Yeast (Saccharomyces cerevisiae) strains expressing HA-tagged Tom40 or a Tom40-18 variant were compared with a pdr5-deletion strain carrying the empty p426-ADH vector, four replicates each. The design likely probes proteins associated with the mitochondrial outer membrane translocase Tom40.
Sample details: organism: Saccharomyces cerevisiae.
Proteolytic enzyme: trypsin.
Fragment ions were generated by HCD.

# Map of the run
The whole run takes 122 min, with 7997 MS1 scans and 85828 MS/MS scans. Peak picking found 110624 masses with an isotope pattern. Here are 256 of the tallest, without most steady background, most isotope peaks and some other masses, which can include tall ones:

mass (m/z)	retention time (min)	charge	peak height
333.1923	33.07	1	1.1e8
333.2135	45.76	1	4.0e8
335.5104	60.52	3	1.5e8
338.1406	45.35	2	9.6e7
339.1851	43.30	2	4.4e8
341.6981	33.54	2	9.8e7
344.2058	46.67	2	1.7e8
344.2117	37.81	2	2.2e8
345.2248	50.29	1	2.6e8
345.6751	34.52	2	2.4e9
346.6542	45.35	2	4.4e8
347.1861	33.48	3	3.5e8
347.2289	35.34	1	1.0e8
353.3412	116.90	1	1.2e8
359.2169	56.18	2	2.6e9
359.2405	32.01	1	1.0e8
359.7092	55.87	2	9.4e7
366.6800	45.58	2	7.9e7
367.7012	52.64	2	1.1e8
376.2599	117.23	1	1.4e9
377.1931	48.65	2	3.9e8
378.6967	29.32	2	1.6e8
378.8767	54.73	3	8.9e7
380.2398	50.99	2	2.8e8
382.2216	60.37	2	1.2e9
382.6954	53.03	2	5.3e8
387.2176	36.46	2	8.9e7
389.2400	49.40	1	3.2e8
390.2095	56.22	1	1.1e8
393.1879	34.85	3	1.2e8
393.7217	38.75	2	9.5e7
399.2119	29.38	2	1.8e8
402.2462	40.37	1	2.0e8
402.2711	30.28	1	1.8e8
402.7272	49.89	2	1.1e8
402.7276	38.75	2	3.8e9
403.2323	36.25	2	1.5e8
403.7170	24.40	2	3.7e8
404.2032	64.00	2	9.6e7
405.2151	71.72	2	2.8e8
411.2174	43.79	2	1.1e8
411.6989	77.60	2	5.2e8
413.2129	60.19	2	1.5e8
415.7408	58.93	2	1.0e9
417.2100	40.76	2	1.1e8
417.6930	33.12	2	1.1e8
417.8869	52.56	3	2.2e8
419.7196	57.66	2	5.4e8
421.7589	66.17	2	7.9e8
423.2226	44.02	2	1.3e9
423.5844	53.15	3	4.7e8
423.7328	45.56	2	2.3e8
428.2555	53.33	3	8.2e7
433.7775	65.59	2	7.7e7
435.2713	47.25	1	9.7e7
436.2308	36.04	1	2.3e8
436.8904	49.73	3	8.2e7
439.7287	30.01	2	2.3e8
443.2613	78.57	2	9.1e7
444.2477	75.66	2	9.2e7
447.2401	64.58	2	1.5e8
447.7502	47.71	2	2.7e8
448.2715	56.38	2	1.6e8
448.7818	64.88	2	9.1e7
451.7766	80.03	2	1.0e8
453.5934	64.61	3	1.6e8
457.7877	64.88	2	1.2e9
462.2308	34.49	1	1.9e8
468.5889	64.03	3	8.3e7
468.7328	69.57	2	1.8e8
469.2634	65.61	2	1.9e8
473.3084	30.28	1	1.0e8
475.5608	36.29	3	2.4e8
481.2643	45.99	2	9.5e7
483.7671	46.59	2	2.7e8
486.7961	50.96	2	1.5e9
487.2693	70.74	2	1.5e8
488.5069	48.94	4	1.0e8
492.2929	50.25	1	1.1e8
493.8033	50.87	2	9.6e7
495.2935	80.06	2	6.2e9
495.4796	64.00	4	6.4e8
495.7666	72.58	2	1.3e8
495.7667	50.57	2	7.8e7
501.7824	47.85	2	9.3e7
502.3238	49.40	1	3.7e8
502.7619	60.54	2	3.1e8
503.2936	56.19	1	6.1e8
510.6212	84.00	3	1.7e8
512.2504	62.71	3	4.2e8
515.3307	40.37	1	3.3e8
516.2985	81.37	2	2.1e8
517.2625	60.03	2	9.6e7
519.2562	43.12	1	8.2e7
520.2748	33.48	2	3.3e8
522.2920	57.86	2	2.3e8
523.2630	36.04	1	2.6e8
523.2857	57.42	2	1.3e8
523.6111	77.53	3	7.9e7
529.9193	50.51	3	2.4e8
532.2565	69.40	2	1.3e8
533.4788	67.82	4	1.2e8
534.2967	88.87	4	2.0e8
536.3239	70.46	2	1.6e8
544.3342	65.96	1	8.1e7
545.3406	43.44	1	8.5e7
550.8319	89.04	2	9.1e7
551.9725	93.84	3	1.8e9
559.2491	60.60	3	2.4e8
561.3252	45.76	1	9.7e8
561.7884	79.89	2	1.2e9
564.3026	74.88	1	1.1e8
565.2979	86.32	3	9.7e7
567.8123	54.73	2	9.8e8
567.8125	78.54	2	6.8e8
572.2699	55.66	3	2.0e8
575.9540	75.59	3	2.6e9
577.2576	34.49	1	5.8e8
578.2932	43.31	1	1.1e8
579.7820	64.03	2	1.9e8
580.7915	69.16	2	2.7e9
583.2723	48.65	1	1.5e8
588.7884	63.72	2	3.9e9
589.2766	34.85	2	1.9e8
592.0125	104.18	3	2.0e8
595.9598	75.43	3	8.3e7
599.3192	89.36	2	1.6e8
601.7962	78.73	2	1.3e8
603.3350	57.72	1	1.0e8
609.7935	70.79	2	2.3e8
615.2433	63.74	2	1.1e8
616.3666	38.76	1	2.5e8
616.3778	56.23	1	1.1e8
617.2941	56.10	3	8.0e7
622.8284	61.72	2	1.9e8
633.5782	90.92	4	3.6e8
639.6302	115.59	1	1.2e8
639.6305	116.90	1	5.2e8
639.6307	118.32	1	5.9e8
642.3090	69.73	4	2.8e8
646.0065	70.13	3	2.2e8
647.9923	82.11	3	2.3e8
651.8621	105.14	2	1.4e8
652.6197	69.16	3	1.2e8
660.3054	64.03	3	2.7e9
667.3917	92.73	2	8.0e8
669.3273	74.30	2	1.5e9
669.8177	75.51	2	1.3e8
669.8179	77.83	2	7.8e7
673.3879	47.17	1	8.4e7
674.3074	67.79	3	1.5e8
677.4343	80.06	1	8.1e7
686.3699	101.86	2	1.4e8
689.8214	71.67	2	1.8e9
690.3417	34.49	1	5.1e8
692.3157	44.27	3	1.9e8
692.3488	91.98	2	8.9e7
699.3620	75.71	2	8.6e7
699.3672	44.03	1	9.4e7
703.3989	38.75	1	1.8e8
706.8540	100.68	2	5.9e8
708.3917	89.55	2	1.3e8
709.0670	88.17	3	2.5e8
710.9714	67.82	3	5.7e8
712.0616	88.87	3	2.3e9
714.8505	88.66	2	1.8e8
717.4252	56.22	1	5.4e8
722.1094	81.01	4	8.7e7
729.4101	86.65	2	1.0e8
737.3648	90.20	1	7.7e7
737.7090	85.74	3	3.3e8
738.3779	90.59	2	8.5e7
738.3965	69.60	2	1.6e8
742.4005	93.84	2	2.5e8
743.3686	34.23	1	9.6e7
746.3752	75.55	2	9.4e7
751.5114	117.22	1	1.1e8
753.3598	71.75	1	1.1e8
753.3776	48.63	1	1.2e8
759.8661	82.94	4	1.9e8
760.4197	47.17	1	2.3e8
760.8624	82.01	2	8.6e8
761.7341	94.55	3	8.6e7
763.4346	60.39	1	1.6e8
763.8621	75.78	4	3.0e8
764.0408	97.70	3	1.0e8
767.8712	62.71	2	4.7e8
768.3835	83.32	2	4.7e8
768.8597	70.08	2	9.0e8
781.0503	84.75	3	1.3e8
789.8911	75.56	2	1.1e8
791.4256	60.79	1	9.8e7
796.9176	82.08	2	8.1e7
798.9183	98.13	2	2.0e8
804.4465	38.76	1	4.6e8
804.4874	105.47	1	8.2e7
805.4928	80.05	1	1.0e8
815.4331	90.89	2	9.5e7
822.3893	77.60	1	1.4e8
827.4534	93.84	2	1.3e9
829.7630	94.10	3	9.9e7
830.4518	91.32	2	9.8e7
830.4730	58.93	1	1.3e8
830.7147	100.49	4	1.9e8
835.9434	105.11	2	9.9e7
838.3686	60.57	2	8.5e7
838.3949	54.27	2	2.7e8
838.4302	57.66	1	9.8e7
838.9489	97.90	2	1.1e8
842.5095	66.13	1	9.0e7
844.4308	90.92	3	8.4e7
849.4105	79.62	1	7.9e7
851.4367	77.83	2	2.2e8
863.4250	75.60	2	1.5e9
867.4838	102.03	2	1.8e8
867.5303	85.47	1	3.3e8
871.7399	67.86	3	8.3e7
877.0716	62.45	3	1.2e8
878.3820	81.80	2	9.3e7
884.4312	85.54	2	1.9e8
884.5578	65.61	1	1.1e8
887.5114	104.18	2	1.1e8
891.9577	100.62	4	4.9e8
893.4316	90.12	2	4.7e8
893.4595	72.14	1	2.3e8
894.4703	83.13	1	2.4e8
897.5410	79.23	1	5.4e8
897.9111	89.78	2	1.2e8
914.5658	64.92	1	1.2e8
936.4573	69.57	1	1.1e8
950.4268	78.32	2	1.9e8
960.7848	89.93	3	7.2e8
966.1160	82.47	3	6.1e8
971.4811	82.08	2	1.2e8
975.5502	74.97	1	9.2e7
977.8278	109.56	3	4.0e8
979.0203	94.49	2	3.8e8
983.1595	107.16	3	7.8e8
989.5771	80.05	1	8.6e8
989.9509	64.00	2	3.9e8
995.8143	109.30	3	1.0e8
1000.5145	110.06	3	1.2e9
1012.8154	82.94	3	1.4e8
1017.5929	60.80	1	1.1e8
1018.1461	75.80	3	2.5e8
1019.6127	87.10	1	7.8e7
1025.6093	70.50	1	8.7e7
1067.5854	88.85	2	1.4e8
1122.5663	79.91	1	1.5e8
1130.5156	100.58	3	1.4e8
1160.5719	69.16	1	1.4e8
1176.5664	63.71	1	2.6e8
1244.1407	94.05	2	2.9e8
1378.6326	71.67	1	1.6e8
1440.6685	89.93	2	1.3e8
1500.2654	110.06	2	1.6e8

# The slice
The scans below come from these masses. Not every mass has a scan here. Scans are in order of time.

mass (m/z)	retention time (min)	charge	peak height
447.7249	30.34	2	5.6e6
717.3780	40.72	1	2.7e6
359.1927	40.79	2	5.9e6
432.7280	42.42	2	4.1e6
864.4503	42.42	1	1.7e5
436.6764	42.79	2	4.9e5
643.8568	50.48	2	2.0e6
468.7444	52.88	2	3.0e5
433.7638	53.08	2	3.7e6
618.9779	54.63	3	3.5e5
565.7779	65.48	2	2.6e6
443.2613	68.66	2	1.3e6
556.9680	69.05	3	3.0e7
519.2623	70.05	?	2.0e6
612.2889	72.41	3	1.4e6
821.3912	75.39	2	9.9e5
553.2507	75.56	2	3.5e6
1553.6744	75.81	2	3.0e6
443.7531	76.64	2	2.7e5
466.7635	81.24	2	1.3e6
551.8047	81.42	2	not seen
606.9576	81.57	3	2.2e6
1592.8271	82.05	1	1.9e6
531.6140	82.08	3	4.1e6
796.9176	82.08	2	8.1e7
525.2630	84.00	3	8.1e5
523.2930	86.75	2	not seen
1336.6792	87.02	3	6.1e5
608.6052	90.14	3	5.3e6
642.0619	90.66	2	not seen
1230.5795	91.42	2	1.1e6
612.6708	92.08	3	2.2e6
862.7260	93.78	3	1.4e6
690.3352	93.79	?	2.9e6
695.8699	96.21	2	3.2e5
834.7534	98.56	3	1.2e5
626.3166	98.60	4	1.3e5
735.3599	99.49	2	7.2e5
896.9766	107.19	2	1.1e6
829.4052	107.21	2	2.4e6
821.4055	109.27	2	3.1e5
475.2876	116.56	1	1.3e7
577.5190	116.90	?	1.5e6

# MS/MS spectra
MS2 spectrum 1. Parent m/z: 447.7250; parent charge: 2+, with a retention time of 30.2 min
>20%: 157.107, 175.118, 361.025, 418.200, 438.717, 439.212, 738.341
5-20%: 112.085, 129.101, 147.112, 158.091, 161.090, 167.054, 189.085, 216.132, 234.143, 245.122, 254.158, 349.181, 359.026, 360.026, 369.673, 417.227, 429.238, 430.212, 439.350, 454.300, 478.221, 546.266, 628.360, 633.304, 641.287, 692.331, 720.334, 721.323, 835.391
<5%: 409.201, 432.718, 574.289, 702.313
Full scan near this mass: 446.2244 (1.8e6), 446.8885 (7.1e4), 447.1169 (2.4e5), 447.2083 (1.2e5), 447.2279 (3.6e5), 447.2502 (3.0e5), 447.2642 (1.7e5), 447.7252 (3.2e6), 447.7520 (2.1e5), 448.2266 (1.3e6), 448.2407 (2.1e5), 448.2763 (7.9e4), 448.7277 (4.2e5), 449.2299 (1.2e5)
Fragment annotation:
y1 +R	175.118
y3 +SS	349.181
y4 +E	478.221
y5 +Y	641.287
y6 +P	738.341
y6++	369.673
b2 +RP	254.158
b3 +Y	417.227
b4 +E	546.266
b5 +S	633.304
b6 +S	720.334
y1-H2O	157.107
y1-NH3	158.091
y2-NH3	245.122
y6-NH3	721.323
b6-H2O	702.313
a6	692.331
p-H2O++	438.717
p-NH3++	439.212
imm(R-NH3)	112.085
Putative peptide: RPYESSR (99%)

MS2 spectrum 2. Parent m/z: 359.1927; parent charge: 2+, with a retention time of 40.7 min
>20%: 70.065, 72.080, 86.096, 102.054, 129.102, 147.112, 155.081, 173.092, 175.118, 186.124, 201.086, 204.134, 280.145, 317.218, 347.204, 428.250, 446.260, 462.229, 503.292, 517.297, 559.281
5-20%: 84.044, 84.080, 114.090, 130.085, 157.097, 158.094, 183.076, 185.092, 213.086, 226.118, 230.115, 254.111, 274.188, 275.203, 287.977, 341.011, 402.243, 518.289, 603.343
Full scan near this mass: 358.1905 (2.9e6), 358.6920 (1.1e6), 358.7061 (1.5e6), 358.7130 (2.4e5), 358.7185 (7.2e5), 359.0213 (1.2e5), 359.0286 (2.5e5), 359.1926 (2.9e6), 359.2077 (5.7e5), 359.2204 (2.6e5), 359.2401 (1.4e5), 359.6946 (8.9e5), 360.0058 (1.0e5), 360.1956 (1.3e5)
Fragment annotation:
y1 +K	147.112
y2 +G	204.134
y3 +L	317.218
y4 +E	446.260
y5 +A	517.297
b2 +EA	201.086
y1-H2O	129.102
y1-NH3	130.085
y2-H2O	186.124
y4-H2O	428.250
b2-H2O	183.076
b3-H2O	254.111
a1	102.054
a2	173.092
imm(E-H2O)	84.044
imm(K-NH3)	84.080
imm(L/I)	86.096
Putative peptide: EAAELGK (99%)

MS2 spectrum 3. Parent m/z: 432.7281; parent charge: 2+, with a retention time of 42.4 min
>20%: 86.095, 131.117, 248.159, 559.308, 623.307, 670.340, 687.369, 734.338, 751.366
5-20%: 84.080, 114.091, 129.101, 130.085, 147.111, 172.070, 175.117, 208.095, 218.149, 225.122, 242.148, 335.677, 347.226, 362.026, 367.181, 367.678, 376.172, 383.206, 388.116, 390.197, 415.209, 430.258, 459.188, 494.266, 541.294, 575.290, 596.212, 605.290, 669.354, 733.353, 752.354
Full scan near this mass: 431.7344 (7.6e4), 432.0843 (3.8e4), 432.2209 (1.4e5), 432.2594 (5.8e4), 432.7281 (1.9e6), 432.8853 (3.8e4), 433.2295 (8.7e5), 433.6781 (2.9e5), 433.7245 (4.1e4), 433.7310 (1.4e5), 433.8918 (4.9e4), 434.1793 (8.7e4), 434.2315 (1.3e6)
Fragment annotation:
y1 +K	147.111
y2 +T	248.159
y3 +V	347.226
y4 +M[Oxidation]	494.266
y5 +E	623.307
y6 +Q	751.366
b2 +IQ	242.148
y1-H2O	129.101
y1-NH3	130.085
y5-CH4SO	559.308
y5-H2O	605.290
y6-H2O	733.353
y6-NH3	734.338
y6-H2O++	367.181
y6-NH3++	367.678
b2-NH3	225.122
imm(K-NH3)	84.080
imm(L/I)	86.095
Putative peptide: IQEM[Oxidation]VTK (99%)

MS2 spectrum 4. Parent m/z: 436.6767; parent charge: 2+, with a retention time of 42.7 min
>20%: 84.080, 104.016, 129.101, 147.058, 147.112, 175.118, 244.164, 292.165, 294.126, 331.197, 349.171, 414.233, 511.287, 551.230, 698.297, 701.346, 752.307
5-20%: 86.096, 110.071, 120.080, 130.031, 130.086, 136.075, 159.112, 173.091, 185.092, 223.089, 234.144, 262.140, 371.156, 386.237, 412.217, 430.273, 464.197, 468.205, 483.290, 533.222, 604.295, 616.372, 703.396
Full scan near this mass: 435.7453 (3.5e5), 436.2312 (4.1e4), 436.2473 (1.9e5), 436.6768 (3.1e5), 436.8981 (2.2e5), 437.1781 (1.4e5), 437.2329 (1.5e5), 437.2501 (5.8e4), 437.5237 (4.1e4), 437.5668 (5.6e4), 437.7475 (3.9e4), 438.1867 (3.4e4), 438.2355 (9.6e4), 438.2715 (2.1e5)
Fragment annotation:
y1 +K	147.112
y2 +D	262.140
y3 +S	349.171
y4 +D	464.197
y5 +S	551.230
y6 +F	698.297
y1-H2O	129.101
y1-NH3	130.086
y5-H2O	533.222
a1	147.058
a2	294.126
imm(K-NH3)	84.080
imm(F)	120.080
Putative peptide: C[+71.0371]FSDSDK (90%)
Likely interfering peptide: KADVPPPSADPSK, 3+, precursor 436.90. Ions: y2 234.144, y3 331.197, b4 414.233, b5 511.287, y6 604.295, y7 701.346

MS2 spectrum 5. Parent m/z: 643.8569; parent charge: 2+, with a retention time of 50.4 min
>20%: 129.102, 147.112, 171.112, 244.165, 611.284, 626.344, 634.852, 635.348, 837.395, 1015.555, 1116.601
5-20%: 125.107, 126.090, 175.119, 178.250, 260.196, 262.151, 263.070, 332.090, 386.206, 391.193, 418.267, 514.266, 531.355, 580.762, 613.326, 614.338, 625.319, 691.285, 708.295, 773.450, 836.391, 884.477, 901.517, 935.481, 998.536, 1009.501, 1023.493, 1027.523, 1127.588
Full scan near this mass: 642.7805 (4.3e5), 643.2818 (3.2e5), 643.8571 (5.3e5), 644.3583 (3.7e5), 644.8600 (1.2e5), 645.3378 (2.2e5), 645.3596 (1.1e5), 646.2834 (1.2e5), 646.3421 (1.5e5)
Fragment annotation:
y1 +K	147.112
y2 +I	260.196
y4 +GT	418.267
y5 +L	531.355
y7 +QN	773.450
y8 +Q	901.517
y9 +N	1015.555
y10 +T	1116.601
b1 +[Acetyl]-K	171.112
b3 +TN	386.206
b4 +Q	514.266
b9	1027.523
y1-H2O	129.102
y8-NH3	884.477
y9-NH3	998.536
b9-H2O	1009.501
a2	244.165
p-H2O++	634.852
p-NH3++	635.348
Putative peptide: [Acetyl]-KTNQQNLGTIK (90%)

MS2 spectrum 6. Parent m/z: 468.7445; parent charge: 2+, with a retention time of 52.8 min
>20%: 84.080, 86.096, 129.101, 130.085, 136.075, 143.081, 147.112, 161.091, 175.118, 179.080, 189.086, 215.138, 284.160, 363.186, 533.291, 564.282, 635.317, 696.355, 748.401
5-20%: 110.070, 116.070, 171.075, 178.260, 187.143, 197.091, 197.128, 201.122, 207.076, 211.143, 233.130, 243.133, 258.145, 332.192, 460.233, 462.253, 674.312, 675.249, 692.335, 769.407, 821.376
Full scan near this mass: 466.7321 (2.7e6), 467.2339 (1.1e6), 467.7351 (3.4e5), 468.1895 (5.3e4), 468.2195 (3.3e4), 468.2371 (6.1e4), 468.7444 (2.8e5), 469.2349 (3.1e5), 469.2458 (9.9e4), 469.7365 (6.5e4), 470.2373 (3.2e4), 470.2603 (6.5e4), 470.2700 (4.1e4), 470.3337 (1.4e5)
Fragment annotation:
y1 +K	147.112
y3 +NA	332.192
y5 +TM	564.282
y6 +A	635.317
y7 +L	748.401
b2 +ST	189.086
y1-H2O	129.101
y1-NH3	130.085
y2-NH3	201.122
b2-H2O	171.075
b3-H2O	284.160
a2	161.091
p-NH3++	460.233
internal TL-CO	187.143
internal TL-H2O	197.128
internal TL	215.138
imm(K-NH3)	84.080
imm(L/I)	86.096
Putative peptide: STLATMNAK (99%)

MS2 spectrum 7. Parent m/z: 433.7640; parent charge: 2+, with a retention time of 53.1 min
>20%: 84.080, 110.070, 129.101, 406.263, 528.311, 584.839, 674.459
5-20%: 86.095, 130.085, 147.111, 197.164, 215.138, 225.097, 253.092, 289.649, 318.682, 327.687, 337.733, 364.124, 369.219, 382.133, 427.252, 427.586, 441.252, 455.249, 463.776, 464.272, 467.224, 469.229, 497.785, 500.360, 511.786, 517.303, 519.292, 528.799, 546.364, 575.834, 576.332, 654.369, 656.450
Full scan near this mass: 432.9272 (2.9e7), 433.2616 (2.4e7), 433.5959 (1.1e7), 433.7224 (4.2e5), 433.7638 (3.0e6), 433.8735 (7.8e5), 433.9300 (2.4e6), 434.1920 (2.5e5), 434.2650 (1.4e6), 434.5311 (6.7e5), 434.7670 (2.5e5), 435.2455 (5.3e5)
Fragment annotation: -
Putative peptide: no peptide assigned

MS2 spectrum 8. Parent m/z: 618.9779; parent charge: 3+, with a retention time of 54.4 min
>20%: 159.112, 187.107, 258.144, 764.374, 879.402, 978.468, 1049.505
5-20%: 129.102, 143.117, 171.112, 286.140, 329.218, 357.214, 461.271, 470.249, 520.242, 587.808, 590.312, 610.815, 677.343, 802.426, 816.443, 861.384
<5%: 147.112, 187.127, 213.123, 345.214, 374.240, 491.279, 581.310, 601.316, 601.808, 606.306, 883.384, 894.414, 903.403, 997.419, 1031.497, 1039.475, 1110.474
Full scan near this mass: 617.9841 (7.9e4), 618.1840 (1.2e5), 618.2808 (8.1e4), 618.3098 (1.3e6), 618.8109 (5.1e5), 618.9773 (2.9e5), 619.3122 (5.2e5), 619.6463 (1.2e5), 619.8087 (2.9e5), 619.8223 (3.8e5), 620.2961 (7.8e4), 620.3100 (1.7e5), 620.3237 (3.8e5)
Fragment annotation:
y1 +K	147.112
y5	491.279
y6 +D	606.306
y8 +PL	816.443
b9	1039.475
b9++	520.242
y1-H2O	129.102
Putative peptide: SKEVHTNQDPLDVSASK (90%)

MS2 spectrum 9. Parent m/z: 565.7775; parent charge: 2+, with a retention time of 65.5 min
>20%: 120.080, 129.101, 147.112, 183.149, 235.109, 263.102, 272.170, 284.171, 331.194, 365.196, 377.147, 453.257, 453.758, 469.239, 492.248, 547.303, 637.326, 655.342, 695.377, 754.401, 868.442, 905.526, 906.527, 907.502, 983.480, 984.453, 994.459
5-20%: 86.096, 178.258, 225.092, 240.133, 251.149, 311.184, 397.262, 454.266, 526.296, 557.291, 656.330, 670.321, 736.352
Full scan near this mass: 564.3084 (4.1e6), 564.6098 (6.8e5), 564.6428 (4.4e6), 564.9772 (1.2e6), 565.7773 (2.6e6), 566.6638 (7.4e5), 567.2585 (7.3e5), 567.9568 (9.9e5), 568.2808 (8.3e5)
Fragment annotation:
y1 +K	147.112
y2 +H	284.171
y3 +L	397.262
y4 +E	526.296
y5 +E	655.342
y6 +V	754.401
y7 +N	868.442
y8 +D	983.480
y8++	492.248
b2 +FD	263.102
b3 +N	377.147
b8	984.453
y1-H2O	129.101
y5-H2O	637.326
a2	235.109
internal LH	251.149
imm(L/I)	86.096
imm(F)	120.080
Putative peptide: FDNVEELHK (99%)

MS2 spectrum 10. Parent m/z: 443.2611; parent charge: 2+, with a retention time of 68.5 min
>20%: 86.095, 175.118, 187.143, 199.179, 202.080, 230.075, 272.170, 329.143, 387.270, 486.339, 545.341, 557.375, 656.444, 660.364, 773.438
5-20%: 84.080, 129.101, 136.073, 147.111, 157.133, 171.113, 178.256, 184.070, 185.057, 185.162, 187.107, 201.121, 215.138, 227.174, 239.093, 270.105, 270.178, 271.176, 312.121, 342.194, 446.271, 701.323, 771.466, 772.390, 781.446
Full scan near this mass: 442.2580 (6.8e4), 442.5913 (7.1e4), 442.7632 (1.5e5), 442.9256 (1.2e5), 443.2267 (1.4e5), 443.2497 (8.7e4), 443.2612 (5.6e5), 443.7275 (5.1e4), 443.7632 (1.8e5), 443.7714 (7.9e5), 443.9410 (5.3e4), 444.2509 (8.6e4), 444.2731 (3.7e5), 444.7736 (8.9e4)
Fragment annotation:
y1 +R	175.118
y3 +VL	387.270
y4 +V	486.339
y5 +A	557.375
y6 +V	656.444
y7 +D	771.466
b2 +ND	230.075
b3 +V	329.143
y2-NH3	271.176
b3-NH3	312.121
a2	202.080
internal VA	171.113
internal VAV	270.178
imm(L/I)	86.095
Putative peptide: NDVAVVLR (99%)

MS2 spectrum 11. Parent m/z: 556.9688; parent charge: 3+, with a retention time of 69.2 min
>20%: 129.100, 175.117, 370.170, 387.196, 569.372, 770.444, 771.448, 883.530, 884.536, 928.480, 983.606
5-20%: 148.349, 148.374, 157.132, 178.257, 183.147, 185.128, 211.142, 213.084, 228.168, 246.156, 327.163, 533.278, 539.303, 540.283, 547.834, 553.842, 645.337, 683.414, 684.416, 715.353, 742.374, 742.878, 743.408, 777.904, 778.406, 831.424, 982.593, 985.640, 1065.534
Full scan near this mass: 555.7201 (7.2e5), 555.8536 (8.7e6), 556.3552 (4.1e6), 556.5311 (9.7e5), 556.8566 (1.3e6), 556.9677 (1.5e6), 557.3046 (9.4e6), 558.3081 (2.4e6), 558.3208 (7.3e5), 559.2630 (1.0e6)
Fragment annotation:
y1 +R	175.117
y7	831.424
y8 +P	928.480
y13++	742.878
y14++ +A	778.406
b2 +LA	185.128
y3-H2O	387.196
a2	157.132
Putative peptide: LAERLGTPELSPTER (60%) or something unlisted (40%)

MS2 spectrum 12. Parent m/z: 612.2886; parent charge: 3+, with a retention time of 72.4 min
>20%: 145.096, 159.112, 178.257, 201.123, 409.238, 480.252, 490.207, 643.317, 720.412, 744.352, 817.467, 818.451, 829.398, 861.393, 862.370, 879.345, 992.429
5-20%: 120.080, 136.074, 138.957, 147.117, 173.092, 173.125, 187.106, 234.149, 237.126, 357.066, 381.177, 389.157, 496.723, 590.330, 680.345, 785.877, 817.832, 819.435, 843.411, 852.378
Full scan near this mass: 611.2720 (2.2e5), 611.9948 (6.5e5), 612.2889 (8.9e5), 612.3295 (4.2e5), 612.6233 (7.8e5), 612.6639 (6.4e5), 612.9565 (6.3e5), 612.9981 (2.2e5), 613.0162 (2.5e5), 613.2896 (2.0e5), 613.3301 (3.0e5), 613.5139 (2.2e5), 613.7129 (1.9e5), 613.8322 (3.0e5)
Fragment annotation:
y2 +SK	234.149
y3 +M[Oxidation]	381.177
y4 +V	480.252
y5 +Y	643.317
y6 +T	744.352
y14++	861.393
b2 +LS	201.123
b8	992.429
b8++	496.723
y14-CH4SO++	829.398
y14-H2O++	852.378
imm(F)	120.080
imm(Y)	136.074
Putative peptide: LSEERDFDVTYVM[Oxidation]SK (99%)

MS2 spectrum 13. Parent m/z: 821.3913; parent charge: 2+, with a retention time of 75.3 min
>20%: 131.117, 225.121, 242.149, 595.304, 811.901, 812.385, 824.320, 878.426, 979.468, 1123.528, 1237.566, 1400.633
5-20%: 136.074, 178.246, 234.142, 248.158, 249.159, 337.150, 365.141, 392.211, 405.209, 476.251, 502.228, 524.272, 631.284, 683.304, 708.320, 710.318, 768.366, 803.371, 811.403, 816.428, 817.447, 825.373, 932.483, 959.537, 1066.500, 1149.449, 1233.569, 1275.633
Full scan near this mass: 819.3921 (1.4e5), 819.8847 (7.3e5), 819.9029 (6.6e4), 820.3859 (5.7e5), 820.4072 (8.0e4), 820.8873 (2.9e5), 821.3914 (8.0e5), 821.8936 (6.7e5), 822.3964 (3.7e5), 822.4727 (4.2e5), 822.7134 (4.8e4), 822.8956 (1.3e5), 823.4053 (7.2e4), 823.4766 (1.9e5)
Fragment annotation:
y2 +TK	248.158
y4 +FE	524.272
y5 +A	595.304
y8 +PAD	878.426
y9 +T	979.468
y10 +S	1066.500
y11 +G	1123.528
y12 +N	1237.566
y13 +Y	1400.633
b2 +LQ	242.149
b3 +Y	405.209
b2-NH3	225.121
b4-NH3	502.228
p-H2O++	812.385
imm(Y)	136.074
Putative peptide: LQYNGSTPADAFETK (99%)

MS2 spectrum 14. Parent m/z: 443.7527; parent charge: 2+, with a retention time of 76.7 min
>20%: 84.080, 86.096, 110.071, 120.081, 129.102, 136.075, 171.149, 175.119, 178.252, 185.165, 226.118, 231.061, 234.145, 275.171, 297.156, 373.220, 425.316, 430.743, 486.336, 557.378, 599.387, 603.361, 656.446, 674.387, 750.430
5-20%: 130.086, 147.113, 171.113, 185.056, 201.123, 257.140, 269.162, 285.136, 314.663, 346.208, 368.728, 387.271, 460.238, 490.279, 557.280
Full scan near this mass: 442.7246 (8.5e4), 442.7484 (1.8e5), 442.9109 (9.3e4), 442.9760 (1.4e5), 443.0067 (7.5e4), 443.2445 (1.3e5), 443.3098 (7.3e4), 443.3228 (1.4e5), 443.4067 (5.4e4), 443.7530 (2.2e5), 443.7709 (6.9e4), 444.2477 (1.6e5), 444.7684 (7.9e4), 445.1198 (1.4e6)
Against scan 10, this peptide measures about 0.98 Da heavier. Recurring here: that scan's y1, y3, y4, y5 and y6. Moved by the same mass: that scan's b2 to 231.061.
Fragment annotation:
y1 +R	175.119
y3 +VL	387.271
y4 +V	486.336
y5 +A	557.378
y6 +V	656.446
b2 +N[Deamidated]D	231.061
imm(L/I)	86.096
Putative peptide: N[Deamidated]DVAVVLR (98%)

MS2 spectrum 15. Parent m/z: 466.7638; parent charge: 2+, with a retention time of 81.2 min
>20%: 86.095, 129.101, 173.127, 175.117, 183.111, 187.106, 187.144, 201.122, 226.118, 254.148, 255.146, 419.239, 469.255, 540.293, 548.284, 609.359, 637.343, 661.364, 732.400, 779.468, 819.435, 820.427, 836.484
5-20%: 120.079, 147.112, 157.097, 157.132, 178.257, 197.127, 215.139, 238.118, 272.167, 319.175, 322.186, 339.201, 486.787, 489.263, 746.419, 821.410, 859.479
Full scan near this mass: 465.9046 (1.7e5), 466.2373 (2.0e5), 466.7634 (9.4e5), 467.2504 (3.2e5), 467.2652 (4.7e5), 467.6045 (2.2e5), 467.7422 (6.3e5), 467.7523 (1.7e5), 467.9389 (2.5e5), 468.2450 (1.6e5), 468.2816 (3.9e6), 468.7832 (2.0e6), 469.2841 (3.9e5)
Fragment annotation:
y1 +R	175.117
y2 +P	272.167
y3 +F	419.239
y4 +E	548.284
y6 +AI	732.400
y7 +S	819.435
b2 +LS	201.122
b6	661.364
y2-NH3	255.146
y5-H2O++	322.186
b2-H2O	183.111
b3-H2O	254.148
a2	173.127
imm(L/I)	86.095
imm(F)	120.079
Putative peptide: LSAIEFPR (99%)

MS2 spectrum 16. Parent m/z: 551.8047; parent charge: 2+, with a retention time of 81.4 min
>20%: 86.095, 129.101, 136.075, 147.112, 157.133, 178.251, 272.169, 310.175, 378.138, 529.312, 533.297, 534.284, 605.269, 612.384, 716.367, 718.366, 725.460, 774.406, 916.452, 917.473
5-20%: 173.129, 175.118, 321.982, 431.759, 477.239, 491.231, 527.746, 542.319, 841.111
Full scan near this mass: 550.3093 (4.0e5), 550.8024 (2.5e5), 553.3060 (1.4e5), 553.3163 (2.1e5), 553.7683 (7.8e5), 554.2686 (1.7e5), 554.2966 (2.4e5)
Fragment annotation:
y1 +R	175.118
y2 +P	272.169
y5 +NLL	612.384
y6 +L	725.460
y7++ +H	431.759
b3 +[Gln->pyro-Glu]-QEH	378.138
b4 +L	491.231
b5 +N	605.269
b6 +L	718.366
imm(L/I)	86.095
Putative peptide: [Gln->pyro-Glu]-QEHLNLLPR (99%)

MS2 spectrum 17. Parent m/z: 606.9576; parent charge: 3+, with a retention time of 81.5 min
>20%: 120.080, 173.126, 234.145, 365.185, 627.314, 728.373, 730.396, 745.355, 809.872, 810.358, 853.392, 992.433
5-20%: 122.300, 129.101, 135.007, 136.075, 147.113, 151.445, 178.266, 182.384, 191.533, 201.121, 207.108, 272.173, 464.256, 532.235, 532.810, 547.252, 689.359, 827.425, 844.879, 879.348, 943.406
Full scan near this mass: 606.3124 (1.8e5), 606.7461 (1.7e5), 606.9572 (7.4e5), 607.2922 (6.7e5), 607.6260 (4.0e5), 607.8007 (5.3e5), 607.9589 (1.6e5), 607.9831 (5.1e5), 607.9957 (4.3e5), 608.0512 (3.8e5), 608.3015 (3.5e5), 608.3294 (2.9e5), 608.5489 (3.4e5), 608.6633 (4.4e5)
Compared with scan 12, the neutral mass is about 15.99 Da lighter. The peaks in common include scan 12's b2, b8 and y2. Shifted by that mass, divided by the ion's charge: scan 12's y3 to 365.185, y4 to 464.256, y5 to 627.314, y6 to 728.373, y14++ to 853.392.
Fragment annotation:
y1 +K	147.113
y2 +S	234.145
y3 +M	365.185
y4 +V	464.256
y5 +Y	627.314
y6 +T	728.373
y7 +V	827.425
y12++	745.355
y13++ +E	809.872
y14++ +S	853.392
b2 +LS	201.121
b8	992.433
y1-H2O	129.101
y14-NH3++	844.879
a2	173.126
imm(F)	120.080
imm(Y)	136.075
Putative peptide: LSEERDFDVTYVMSK (99%)

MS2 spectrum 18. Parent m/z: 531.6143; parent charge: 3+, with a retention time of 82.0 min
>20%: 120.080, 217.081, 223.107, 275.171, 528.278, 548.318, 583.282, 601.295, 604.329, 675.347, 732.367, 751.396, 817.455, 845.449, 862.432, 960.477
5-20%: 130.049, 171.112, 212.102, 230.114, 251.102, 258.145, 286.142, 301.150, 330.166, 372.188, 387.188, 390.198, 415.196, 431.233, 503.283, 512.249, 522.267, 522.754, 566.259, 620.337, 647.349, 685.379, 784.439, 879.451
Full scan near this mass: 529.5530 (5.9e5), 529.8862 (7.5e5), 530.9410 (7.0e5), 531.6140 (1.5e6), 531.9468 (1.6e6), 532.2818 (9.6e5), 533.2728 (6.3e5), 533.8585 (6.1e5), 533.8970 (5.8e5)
Fragment annotation:
y2 +QK	275.171
y3 +D	390.198
y4 +I	503.283
y5 +T	604.329
y6 +F	751.396
y7 +Q	879.451
b2 +TQ	230.114
b3 +A	301.150
b4 +A	372.188
b7 +SAA	601.295
y2-NH3	258.145
y7-NH3	862.432
y7-H2O++	431.233
b2-H2O	212.102
b6-H2O	512.249
b7-H2O	583.282
internal TID	330.166
imm(F)	120.080
Putative peptide: TQAASAAIQFTIDQK (99%)

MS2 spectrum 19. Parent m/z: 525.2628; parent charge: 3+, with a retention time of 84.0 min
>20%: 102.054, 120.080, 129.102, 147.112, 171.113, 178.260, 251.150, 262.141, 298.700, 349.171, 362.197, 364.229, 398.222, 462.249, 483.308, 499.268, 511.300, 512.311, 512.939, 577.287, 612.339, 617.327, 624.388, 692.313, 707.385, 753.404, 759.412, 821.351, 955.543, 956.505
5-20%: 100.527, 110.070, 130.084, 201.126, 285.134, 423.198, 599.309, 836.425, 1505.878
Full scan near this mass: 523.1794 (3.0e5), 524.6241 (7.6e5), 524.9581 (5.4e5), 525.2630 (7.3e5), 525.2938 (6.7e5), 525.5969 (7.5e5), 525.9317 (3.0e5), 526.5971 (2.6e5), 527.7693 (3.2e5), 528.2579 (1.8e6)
Fragment annotation:
y1 +K	147.112
y2 +D	262.141
y3 +S	349.171
y4 +I	462.249
y5 +D	577.287
y6 +D	692.313
y7 +E	821.351
b3 +ILH	364.229
b4 +F	511.300
b5 +L	624.388
y1-H2O	129.102
y1-NH3	130.084
a4	483.308
internal LH	251.150
internal HF	285.134
imm(E)	102.054
imm(H)	110.070
imm(F)	120.080
Putative peptide: ILHFLEEDDISDK (99%)

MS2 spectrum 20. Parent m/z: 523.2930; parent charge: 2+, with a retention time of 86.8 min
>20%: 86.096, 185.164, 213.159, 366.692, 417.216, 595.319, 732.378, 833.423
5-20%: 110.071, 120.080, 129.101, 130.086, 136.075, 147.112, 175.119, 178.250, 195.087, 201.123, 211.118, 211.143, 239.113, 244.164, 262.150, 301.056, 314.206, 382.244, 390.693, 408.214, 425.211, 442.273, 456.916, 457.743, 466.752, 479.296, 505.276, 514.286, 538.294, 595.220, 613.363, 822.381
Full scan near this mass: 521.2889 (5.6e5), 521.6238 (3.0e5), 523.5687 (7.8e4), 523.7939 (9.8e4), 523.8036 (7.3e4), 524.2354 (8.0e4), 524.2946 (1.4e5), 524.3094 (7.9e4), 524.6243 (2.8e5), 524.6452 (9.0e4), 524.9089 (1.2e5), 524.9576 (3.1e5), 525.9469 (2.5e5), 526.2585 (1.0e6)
Fragment annotation:
y1 +R	175.119
y2 +S	262.150
y3 +Y	425.211
y4 +I	538.294
y5 +G	595.319
y6 +H	732.378
y6++	366.692
y7 +T	833.423
y7++	417.216
y8++ +V	466.752
b2 +LV	213.159
b3 +T	314.206
y7-H2O++	408.214
y8-H2O++	457.743
a2	185.164
p-H2O++	514.286
internal HG	195.087
internal VT	201.123
internal TH-CO	211.118
internal TH	239.113
imm(L/I)	86.096
imm(H)	110.071
imm(Y)	136.075
Putative peptide: LVTHGIYSR (99%)

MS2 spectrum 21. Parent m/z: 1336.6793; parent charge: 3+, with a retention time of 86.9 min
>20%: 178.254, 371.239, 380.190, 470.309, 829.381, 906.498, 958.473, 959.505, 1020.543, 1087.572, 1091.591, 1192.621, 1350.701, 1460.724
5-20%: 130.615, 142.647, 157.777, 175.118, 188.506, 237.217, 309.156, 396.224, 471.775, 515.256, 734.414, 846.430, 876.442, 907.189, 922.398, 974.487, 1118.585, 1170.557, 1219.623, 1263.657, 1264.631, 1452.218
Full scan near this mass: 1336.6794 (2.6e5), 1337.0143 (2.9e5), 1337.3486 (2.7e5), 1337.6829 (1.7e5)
Fragment annotation:
y1 +R	175.118
y3 +PV	371.239
y4 +V	470.309
y6 +TY	734.414
y8 +TA	906.498
y9 +N	1020.543
y10 +A	1091.591
y11 +T	1192.621
y12 +A	1263.657
y13 +S	1350.701
y18++	876.442
y29++	1460.724
b9	959.505
b10 +Q	1087.572
y23-NH3++	1170.557
y29-NH3++	1452.218
b12-NH3	1264.631
internal PPN	309.156
internal PPNA	380.190
internal PVAQ	396.224
Putative peptide: IPVAQTSYVQPPNAPSYQSVQGGSSISATANTATYVPVR via the M+1 peak (90%)

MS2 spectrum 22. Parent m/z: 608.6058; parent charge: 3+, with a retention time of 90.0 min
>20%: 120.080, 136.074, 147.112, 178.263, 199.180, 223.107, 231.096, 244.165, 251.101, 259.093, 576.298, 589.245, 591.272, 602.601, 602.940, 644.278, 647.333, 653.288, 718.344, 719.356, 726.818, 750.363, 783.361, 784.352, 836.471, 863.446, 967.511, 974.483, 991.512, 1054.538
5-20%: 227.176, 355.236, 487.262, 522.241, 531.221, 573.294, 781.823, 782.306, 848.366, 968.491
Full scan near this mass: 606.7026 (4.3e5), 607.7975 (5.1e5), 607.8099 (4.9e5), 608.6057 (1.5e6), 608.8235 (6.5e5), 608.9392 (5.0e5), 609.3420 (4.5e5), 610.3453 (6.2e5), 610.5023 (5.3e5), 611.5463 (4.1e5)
Fragment annotation:
y1 +K	147.112
y2 +P	244.165
y6	576.298
y7 +A	647.333
y13++	653.288
y14++ +F	726.818
y15++ +I	783.361
b2 +EE	259.093
y13-H2O++	644.278
a2	231.096
p-H2O+++	602.601
imm(F)	120.080
imm(Y)	136.074
p-H2O+++ M+1	602.940
Putative peptide: EEIFGLDTYAAGSTSPK + a calcium ion in place of two protons (+37.947 Da) (site open) (40%) or something unlisted (60%)

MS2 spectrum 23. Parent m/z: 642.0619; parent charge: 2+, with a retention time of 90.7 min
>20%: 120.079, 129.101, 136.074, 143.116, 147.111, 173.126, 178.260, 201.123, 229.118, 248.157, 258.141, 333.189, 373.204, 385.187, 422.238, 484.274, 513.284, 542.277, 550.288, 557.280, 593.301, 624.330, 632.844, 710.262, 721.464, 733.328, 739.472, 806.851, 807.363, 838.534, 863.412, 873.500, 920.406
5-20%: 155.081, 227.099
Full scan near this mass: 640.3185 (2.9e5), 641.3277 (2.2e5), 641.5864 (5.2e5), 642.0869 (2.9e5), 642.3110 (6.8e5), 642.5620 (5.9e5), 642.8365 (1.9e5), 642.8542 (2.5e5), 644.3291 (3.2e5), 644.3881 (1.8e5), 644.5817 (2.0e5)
Fragment annotation: -
Putative peptide: not identified

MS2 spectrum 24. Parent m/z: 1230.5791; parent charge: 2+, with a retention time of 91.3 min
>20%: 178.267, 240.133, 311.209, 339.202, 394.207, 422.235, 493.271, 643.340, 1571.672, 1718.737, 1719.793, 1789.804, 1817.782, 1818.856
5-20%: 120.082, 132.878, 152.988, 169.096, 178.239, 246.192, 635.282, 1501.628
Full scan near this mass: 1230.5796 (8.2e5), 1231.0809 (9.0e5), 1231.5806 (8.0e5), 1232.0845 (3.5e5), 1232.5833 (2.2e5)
Fragment annotation:
y7	643.340
b15	1571.672
b16 +F	1718.737
b17 +V	1817.782
internal PAA	240.133
internal VPAA	339.202
imm(F)	120.082
Putative peptide: RPSYMPSSASYAASDFVPAAVTAN (60%) or something unlisted (40%)

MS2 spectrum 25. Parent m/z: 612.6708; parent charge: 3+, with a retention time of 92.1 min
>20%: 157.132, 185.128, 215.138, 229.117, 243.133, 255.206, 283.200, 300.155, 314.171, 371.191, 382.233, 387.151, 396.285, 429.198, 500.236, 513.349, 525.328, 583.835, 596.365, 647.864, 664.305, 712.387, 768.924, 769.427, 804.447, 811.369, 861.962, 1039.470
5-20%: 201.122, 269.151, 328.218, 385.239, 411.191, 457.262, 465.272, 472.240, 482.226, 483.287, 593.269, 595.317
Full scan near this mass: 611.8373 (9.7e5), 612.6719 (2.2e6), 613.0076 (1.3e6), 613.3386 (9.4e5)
Fragment annotation:
y4	513.349
y10++	583.835
y11++ +Q	647.864
y12++ +E	712.387
y13++ +I	768.924
y14++ +A	804.447
y15++ +D	861.962
b2 +ID	229.117
b3 +A	300.155
y8-NH3++	483.287
a2	201.122
internal AIE	314.171
internal IEQ	371.191
internal DAIE	429.198
y13++ M+1	769.427
Putative peptide: IDAIEQPSRPTDKPLR (90%)

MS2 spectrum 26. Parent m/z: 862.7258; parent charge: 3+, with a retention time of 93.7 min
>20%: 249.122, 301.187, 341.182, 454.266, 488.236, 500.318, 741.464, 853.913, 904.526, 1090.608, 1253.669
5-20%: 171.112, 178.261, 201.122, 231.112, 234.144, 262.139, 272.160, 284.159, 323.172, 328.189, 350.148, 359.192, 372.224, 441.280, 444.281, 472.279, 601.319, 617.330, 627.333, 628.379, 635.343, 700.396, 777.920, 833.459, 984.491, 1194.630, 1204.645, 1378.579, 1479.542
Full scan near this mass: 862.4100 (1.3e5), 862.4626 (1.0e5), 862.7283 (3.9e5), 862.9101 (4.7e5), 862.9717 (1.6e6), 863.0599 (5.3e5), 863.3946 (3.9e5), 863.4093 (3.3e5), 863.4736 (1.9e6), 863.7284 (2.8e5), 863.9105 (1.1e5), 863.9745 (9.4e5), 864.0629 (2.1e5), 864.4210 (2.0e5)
Fragment annotation:
y2 +DK	262.139
y4 +PE	488.236
y5 +L	601.319
y10	1204.645
b13-H2O	1479.542
a2	249.122
Putative peptide: EFSDDLDDDDSKDIIYVLPEDK (60%) or something unlisted (40%)

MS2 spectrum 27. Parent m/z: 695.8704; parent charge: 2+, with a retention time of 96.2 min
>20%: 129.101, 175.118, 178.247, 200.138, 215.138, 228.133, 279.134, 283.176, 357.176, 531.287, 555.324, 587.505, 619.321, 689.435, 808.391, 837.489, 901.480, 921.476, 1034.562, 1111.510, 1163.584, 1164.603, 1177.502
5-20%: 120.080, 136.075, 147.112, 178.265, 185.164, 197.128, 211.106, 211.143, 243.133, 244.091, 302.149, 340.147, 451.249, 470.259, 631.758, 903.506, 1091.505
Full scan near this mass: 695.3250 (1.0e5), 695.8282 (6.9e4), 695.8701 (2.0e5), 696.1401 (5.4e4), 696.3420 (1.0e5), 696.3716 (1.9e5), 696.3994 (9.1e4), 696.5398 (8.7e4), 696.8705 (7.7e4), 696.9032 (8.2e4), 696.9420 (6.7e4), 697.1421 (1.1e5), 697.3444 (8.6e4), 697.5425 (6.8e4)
Fragment annotation:
y1 +R	175.118
y4 +LQD	531.287
y6 +NY	808.391
y7 +L	921.476
y8 +I	1034.562
b2 +LN	228.133
b3 +E	357.176
b4 +I	470.259
b2-NH3	211.106
b3-NH3	340.147
a2	200.138
internal EI-CO	215.138
internal EI	243.133
internal NE	244.091
imm(Y)	136.075
Putative peptide: LNEILNYLQDR (99%)

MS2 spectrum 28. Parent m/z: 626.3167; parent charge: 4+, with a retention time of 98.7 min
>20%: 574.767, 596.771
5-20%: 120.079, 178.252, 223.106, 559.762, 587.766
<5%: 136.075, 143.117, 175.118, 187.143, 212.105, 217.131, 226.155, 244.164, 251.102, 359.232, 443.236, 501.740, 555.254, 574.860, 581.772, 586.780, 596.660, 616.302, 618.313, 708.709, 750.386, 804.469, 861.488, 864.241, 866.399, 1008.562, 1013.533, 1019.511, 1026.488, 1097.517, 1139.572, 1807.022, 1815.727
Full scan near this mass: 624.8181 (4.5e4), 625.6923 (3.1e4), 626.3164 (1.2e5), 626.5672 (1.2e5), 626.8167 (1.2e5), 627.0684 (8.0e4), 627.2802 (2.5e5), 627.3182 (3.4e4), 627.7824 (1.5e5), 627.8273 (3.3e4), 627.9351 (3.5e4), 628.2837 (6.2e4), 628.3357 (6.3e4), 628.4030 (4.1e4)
Fragment annotation:
y2 +PK	244.164
y7	804.469
y8 +G	861.488
y9 +F	1008.562
y17++	1013.533
b2 +SY	251.102
y2-H2O	226.155
a2	223.106
imm(F)	120.079
imm(Y)	136.075
Putative peptide: SYEPFQYLHTDIFGPVHNLPK (90%)

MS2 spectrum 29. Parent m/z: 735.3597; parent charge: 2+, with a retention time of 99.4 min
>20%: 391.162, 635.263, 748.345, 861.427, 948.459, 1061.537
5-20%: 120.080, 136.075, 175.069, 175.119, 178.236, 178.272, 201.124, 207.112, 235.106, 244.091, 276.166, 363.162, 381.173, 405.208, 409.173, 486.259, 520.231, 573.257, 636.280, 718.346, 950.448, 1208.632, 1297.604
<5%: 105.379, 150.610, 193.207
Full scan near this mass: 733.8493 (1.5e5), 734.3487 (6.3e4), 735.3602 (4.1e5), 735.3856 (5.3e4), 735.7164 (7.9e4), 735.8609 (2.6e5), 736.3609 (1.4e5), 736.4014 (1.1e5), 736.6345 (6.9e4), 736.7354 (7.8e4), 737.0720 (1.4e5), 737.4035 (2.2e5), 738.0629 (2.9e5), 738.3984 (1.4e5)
Fragment annotation:
y1 +R	175.119
y2 +T	276.166
y3 +E	405.208
y4 +D	520.231
y5 +D	635.263
y6 +L	748.345
y7 +I	861.427
y8 +S	948.459
y9 +I	1061.537
y10 +F	1208.632
b2 +SS	175.069
b4 +SF	409.173
b3-H2O	244.091
b4-H2O	391.162
a4	381.173
internal IS	201.124
internal SF-CO	207.112
internal SF	235.106
imm(F)	120.080
Putative peptide: SSSFISILDDETR (99%)

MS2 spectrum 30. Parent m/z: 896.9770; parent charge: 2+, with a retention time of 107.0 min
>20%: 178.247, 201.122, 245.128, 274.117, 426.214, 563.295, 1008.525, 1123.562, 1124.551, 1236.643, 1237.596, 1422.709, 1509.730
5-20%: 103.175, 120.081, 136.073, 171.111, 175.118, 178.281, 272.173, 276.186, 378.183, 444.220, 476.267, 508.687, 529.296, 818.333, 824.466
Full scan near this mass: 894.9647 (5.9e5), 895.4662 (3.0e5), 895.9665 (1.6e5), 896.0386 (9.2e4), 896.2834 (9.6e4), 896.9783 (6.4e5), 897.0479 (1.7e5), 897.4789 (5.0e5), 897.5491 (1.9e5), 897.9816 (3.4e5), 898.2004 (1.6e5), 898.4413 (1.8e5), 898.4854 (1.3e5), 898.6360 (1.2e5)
Fragment annotation:
y4	476.267
y5 +S	563.295
y9	1008.525
y10 +D	1123.562
y11 +I	1236.643
y12 +W	1422.709
y13 +S	1509.730
b2 +IG	171.111
internal IS	201.122
internal SW	274.117
internal GISW	444.220
imm(F)	120.081
Putative peptide: IGISWIDGQFLSESLK (99%)

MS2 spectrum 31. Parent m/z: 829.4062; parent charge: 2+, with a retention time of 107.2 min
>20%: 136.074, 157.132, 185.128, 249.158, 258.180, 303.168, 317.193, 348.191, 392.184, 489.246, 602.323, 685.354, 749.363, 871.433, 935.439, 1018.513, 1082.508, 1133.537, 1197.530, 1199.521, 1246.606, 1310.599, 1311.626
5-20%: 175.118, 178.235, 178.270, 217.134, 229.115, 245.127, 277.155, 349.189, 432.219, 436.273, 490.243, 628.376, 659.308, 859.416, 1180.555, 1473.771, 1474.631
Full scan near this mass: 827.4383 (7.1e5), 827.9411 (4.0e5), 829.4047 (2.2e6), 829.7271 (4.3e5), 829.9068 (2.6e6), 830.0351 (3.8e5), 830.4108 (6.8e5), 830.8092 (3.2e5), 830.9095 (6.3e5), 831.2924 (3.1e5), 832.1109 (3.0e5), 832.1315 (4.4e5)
Fragment annotation:
y1 +R	175.118
y3 +AA	317.193
y4 +D	432.219
y5 +G	489.246
y6 +L	602.323
y7 +M[Oxidation]	749.363
y8 +W	935.439
y9 +F	1082.508
y10 +D	1197.530
y11 +I	1310.599
b2 +AL	185.128
b3 +Y	348.191
y9-CH4SO	1018.513
y10-CH4SO	1133.537
a2	157.132
internal LY-CO	249.158
internal LY	277.155
imm(Y)	136.074
Putative peptide: ALYIDFWM[Oxidation]LGDAAR (99%)

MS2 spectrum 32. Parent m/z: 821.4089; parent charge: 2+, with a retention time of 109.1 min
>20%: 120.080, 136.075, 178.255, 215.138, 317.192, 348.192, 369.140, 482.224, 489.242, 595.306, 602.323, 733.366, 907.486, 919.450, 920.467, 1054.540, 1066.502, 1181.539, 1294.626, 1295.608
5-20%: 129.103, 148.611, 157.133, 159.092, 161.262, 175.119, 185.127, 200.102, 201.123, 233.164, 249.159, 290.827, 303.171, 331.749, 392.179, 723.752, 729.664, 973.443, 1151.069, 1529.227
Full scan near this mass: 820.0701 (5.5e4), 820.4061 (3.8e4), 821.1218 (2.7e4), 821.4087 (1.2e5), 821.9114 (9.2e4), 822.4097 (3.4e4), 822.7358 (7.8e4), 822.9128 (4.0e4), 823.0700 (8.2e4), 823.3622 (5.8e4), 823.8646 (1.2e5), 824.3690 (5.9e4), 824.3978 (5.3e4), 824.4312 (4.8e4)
Compared with scan 31, this peptide measures about 15.99 Da lighter. Recurring here: that scan's b2, b3, y1, y3, y5 and y6. Shifted by that mass: scan 31's y7 to 733.366, y8 to 919.450, y9 to 1066.502, y10 to 1181.539, y11 to 1294.626.
Fragment annotation:
y1 +R	175.119
y3 +AA	317.192
y5 +GD	489.242
y6 +L	602.323
y7 +M	733.366
y8 +W	919.450
y9 +F	1066.502
y10 +D	1181.539
y11 +I	1294.626
b2 +AL	185.127
b3 +Y	348.192
a2	157.133
internal YID	392.179
imm(F)	120.080
imm(Y)	136.075
imm(W)	159.092
Putative peptide: ALYIDFWMLGDAAR (99%)

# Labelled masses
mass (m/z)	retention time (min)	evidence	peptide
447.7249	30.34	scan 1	RPYESSR
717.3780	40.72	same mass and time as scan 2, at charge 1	EAAELGK
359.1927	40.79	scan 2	EAAELGK
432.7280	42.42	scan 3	IQEM[Oxidation]VTK
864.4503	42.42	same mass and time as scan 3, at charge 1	IQEM[Oxidation]VTK
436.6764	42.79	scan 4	C[+71.0371]FSDSDK
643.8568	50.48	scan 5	[Acetyl]-KTNQQNLGTIK
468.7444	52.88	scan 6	STLATMNAK
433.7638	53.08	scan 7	not assigned
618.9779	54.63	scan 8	SKEVHTNQDPLDVSASK
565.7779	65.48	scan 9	FDNVEELHK
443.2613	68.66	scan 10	NDVAVVLR
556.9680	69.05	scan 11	LAERLGTPELSPTER (uncertain)
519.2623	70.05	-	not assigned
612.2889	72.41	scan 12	LSEERDFDVTYVM[Oxidation]SK
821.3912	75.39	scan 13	LQYNGSTPADAFETK
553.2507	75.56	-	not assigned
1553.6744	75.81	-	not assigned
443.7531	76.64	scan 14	N[Deamidated]DVAVVLR
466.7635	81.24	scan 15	LSAIEFPR
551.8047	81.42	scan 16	[Gln->pyro-Glu]-QEHLNLLPR
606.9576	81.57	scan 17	LSEERDFDVTYVMSK
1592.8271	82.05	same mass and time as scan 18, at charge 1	TQAASAAIQFTIDQK
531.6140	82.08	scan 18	TQAASAAIQFTIDQK
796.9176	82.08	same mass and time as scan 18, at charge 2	TQAASAAIQFTIDQK
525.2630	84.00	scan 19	ILHFLEEDDISDK
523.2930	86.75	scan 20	LVTHGIYSR
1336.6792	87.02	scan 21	IPVAQTSYVQPPNAPSYQSVQGGSSISATANTATYVPVR via the M+1 peak
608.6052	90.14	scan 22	EEIFGLDTYAAGSTSPK plus a calcium ion in place of two protons (+37.947 Da), site not determined (only a guess)
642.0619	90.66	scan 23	not assigned
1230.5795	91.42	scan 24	RPSYMPSSASYAASDFVPAAVTAN (uncertain)
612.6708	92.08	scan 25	IDAIEQPSRPTDKPLR
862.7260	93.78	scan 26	EFSDDLDDDDSKDIIYVLPEDK (uncertain)
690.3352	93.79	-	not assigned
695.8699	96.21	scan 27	LNEILNYLQDR
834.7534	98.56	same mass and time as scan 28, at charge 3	SYEPFQYLHTDIFGPVHNLPK
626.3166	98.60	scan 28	SYEPFQYLHTDIFGPVHNLPK
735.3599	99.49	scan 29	SSSFISILDDETR
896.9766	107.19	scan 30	IGISWIDGQFLSESLK
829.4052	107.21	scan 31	ALYIDFWM[Oxidation]LGDAAR
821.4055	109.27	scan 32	ALYIDFWMLGDAAR
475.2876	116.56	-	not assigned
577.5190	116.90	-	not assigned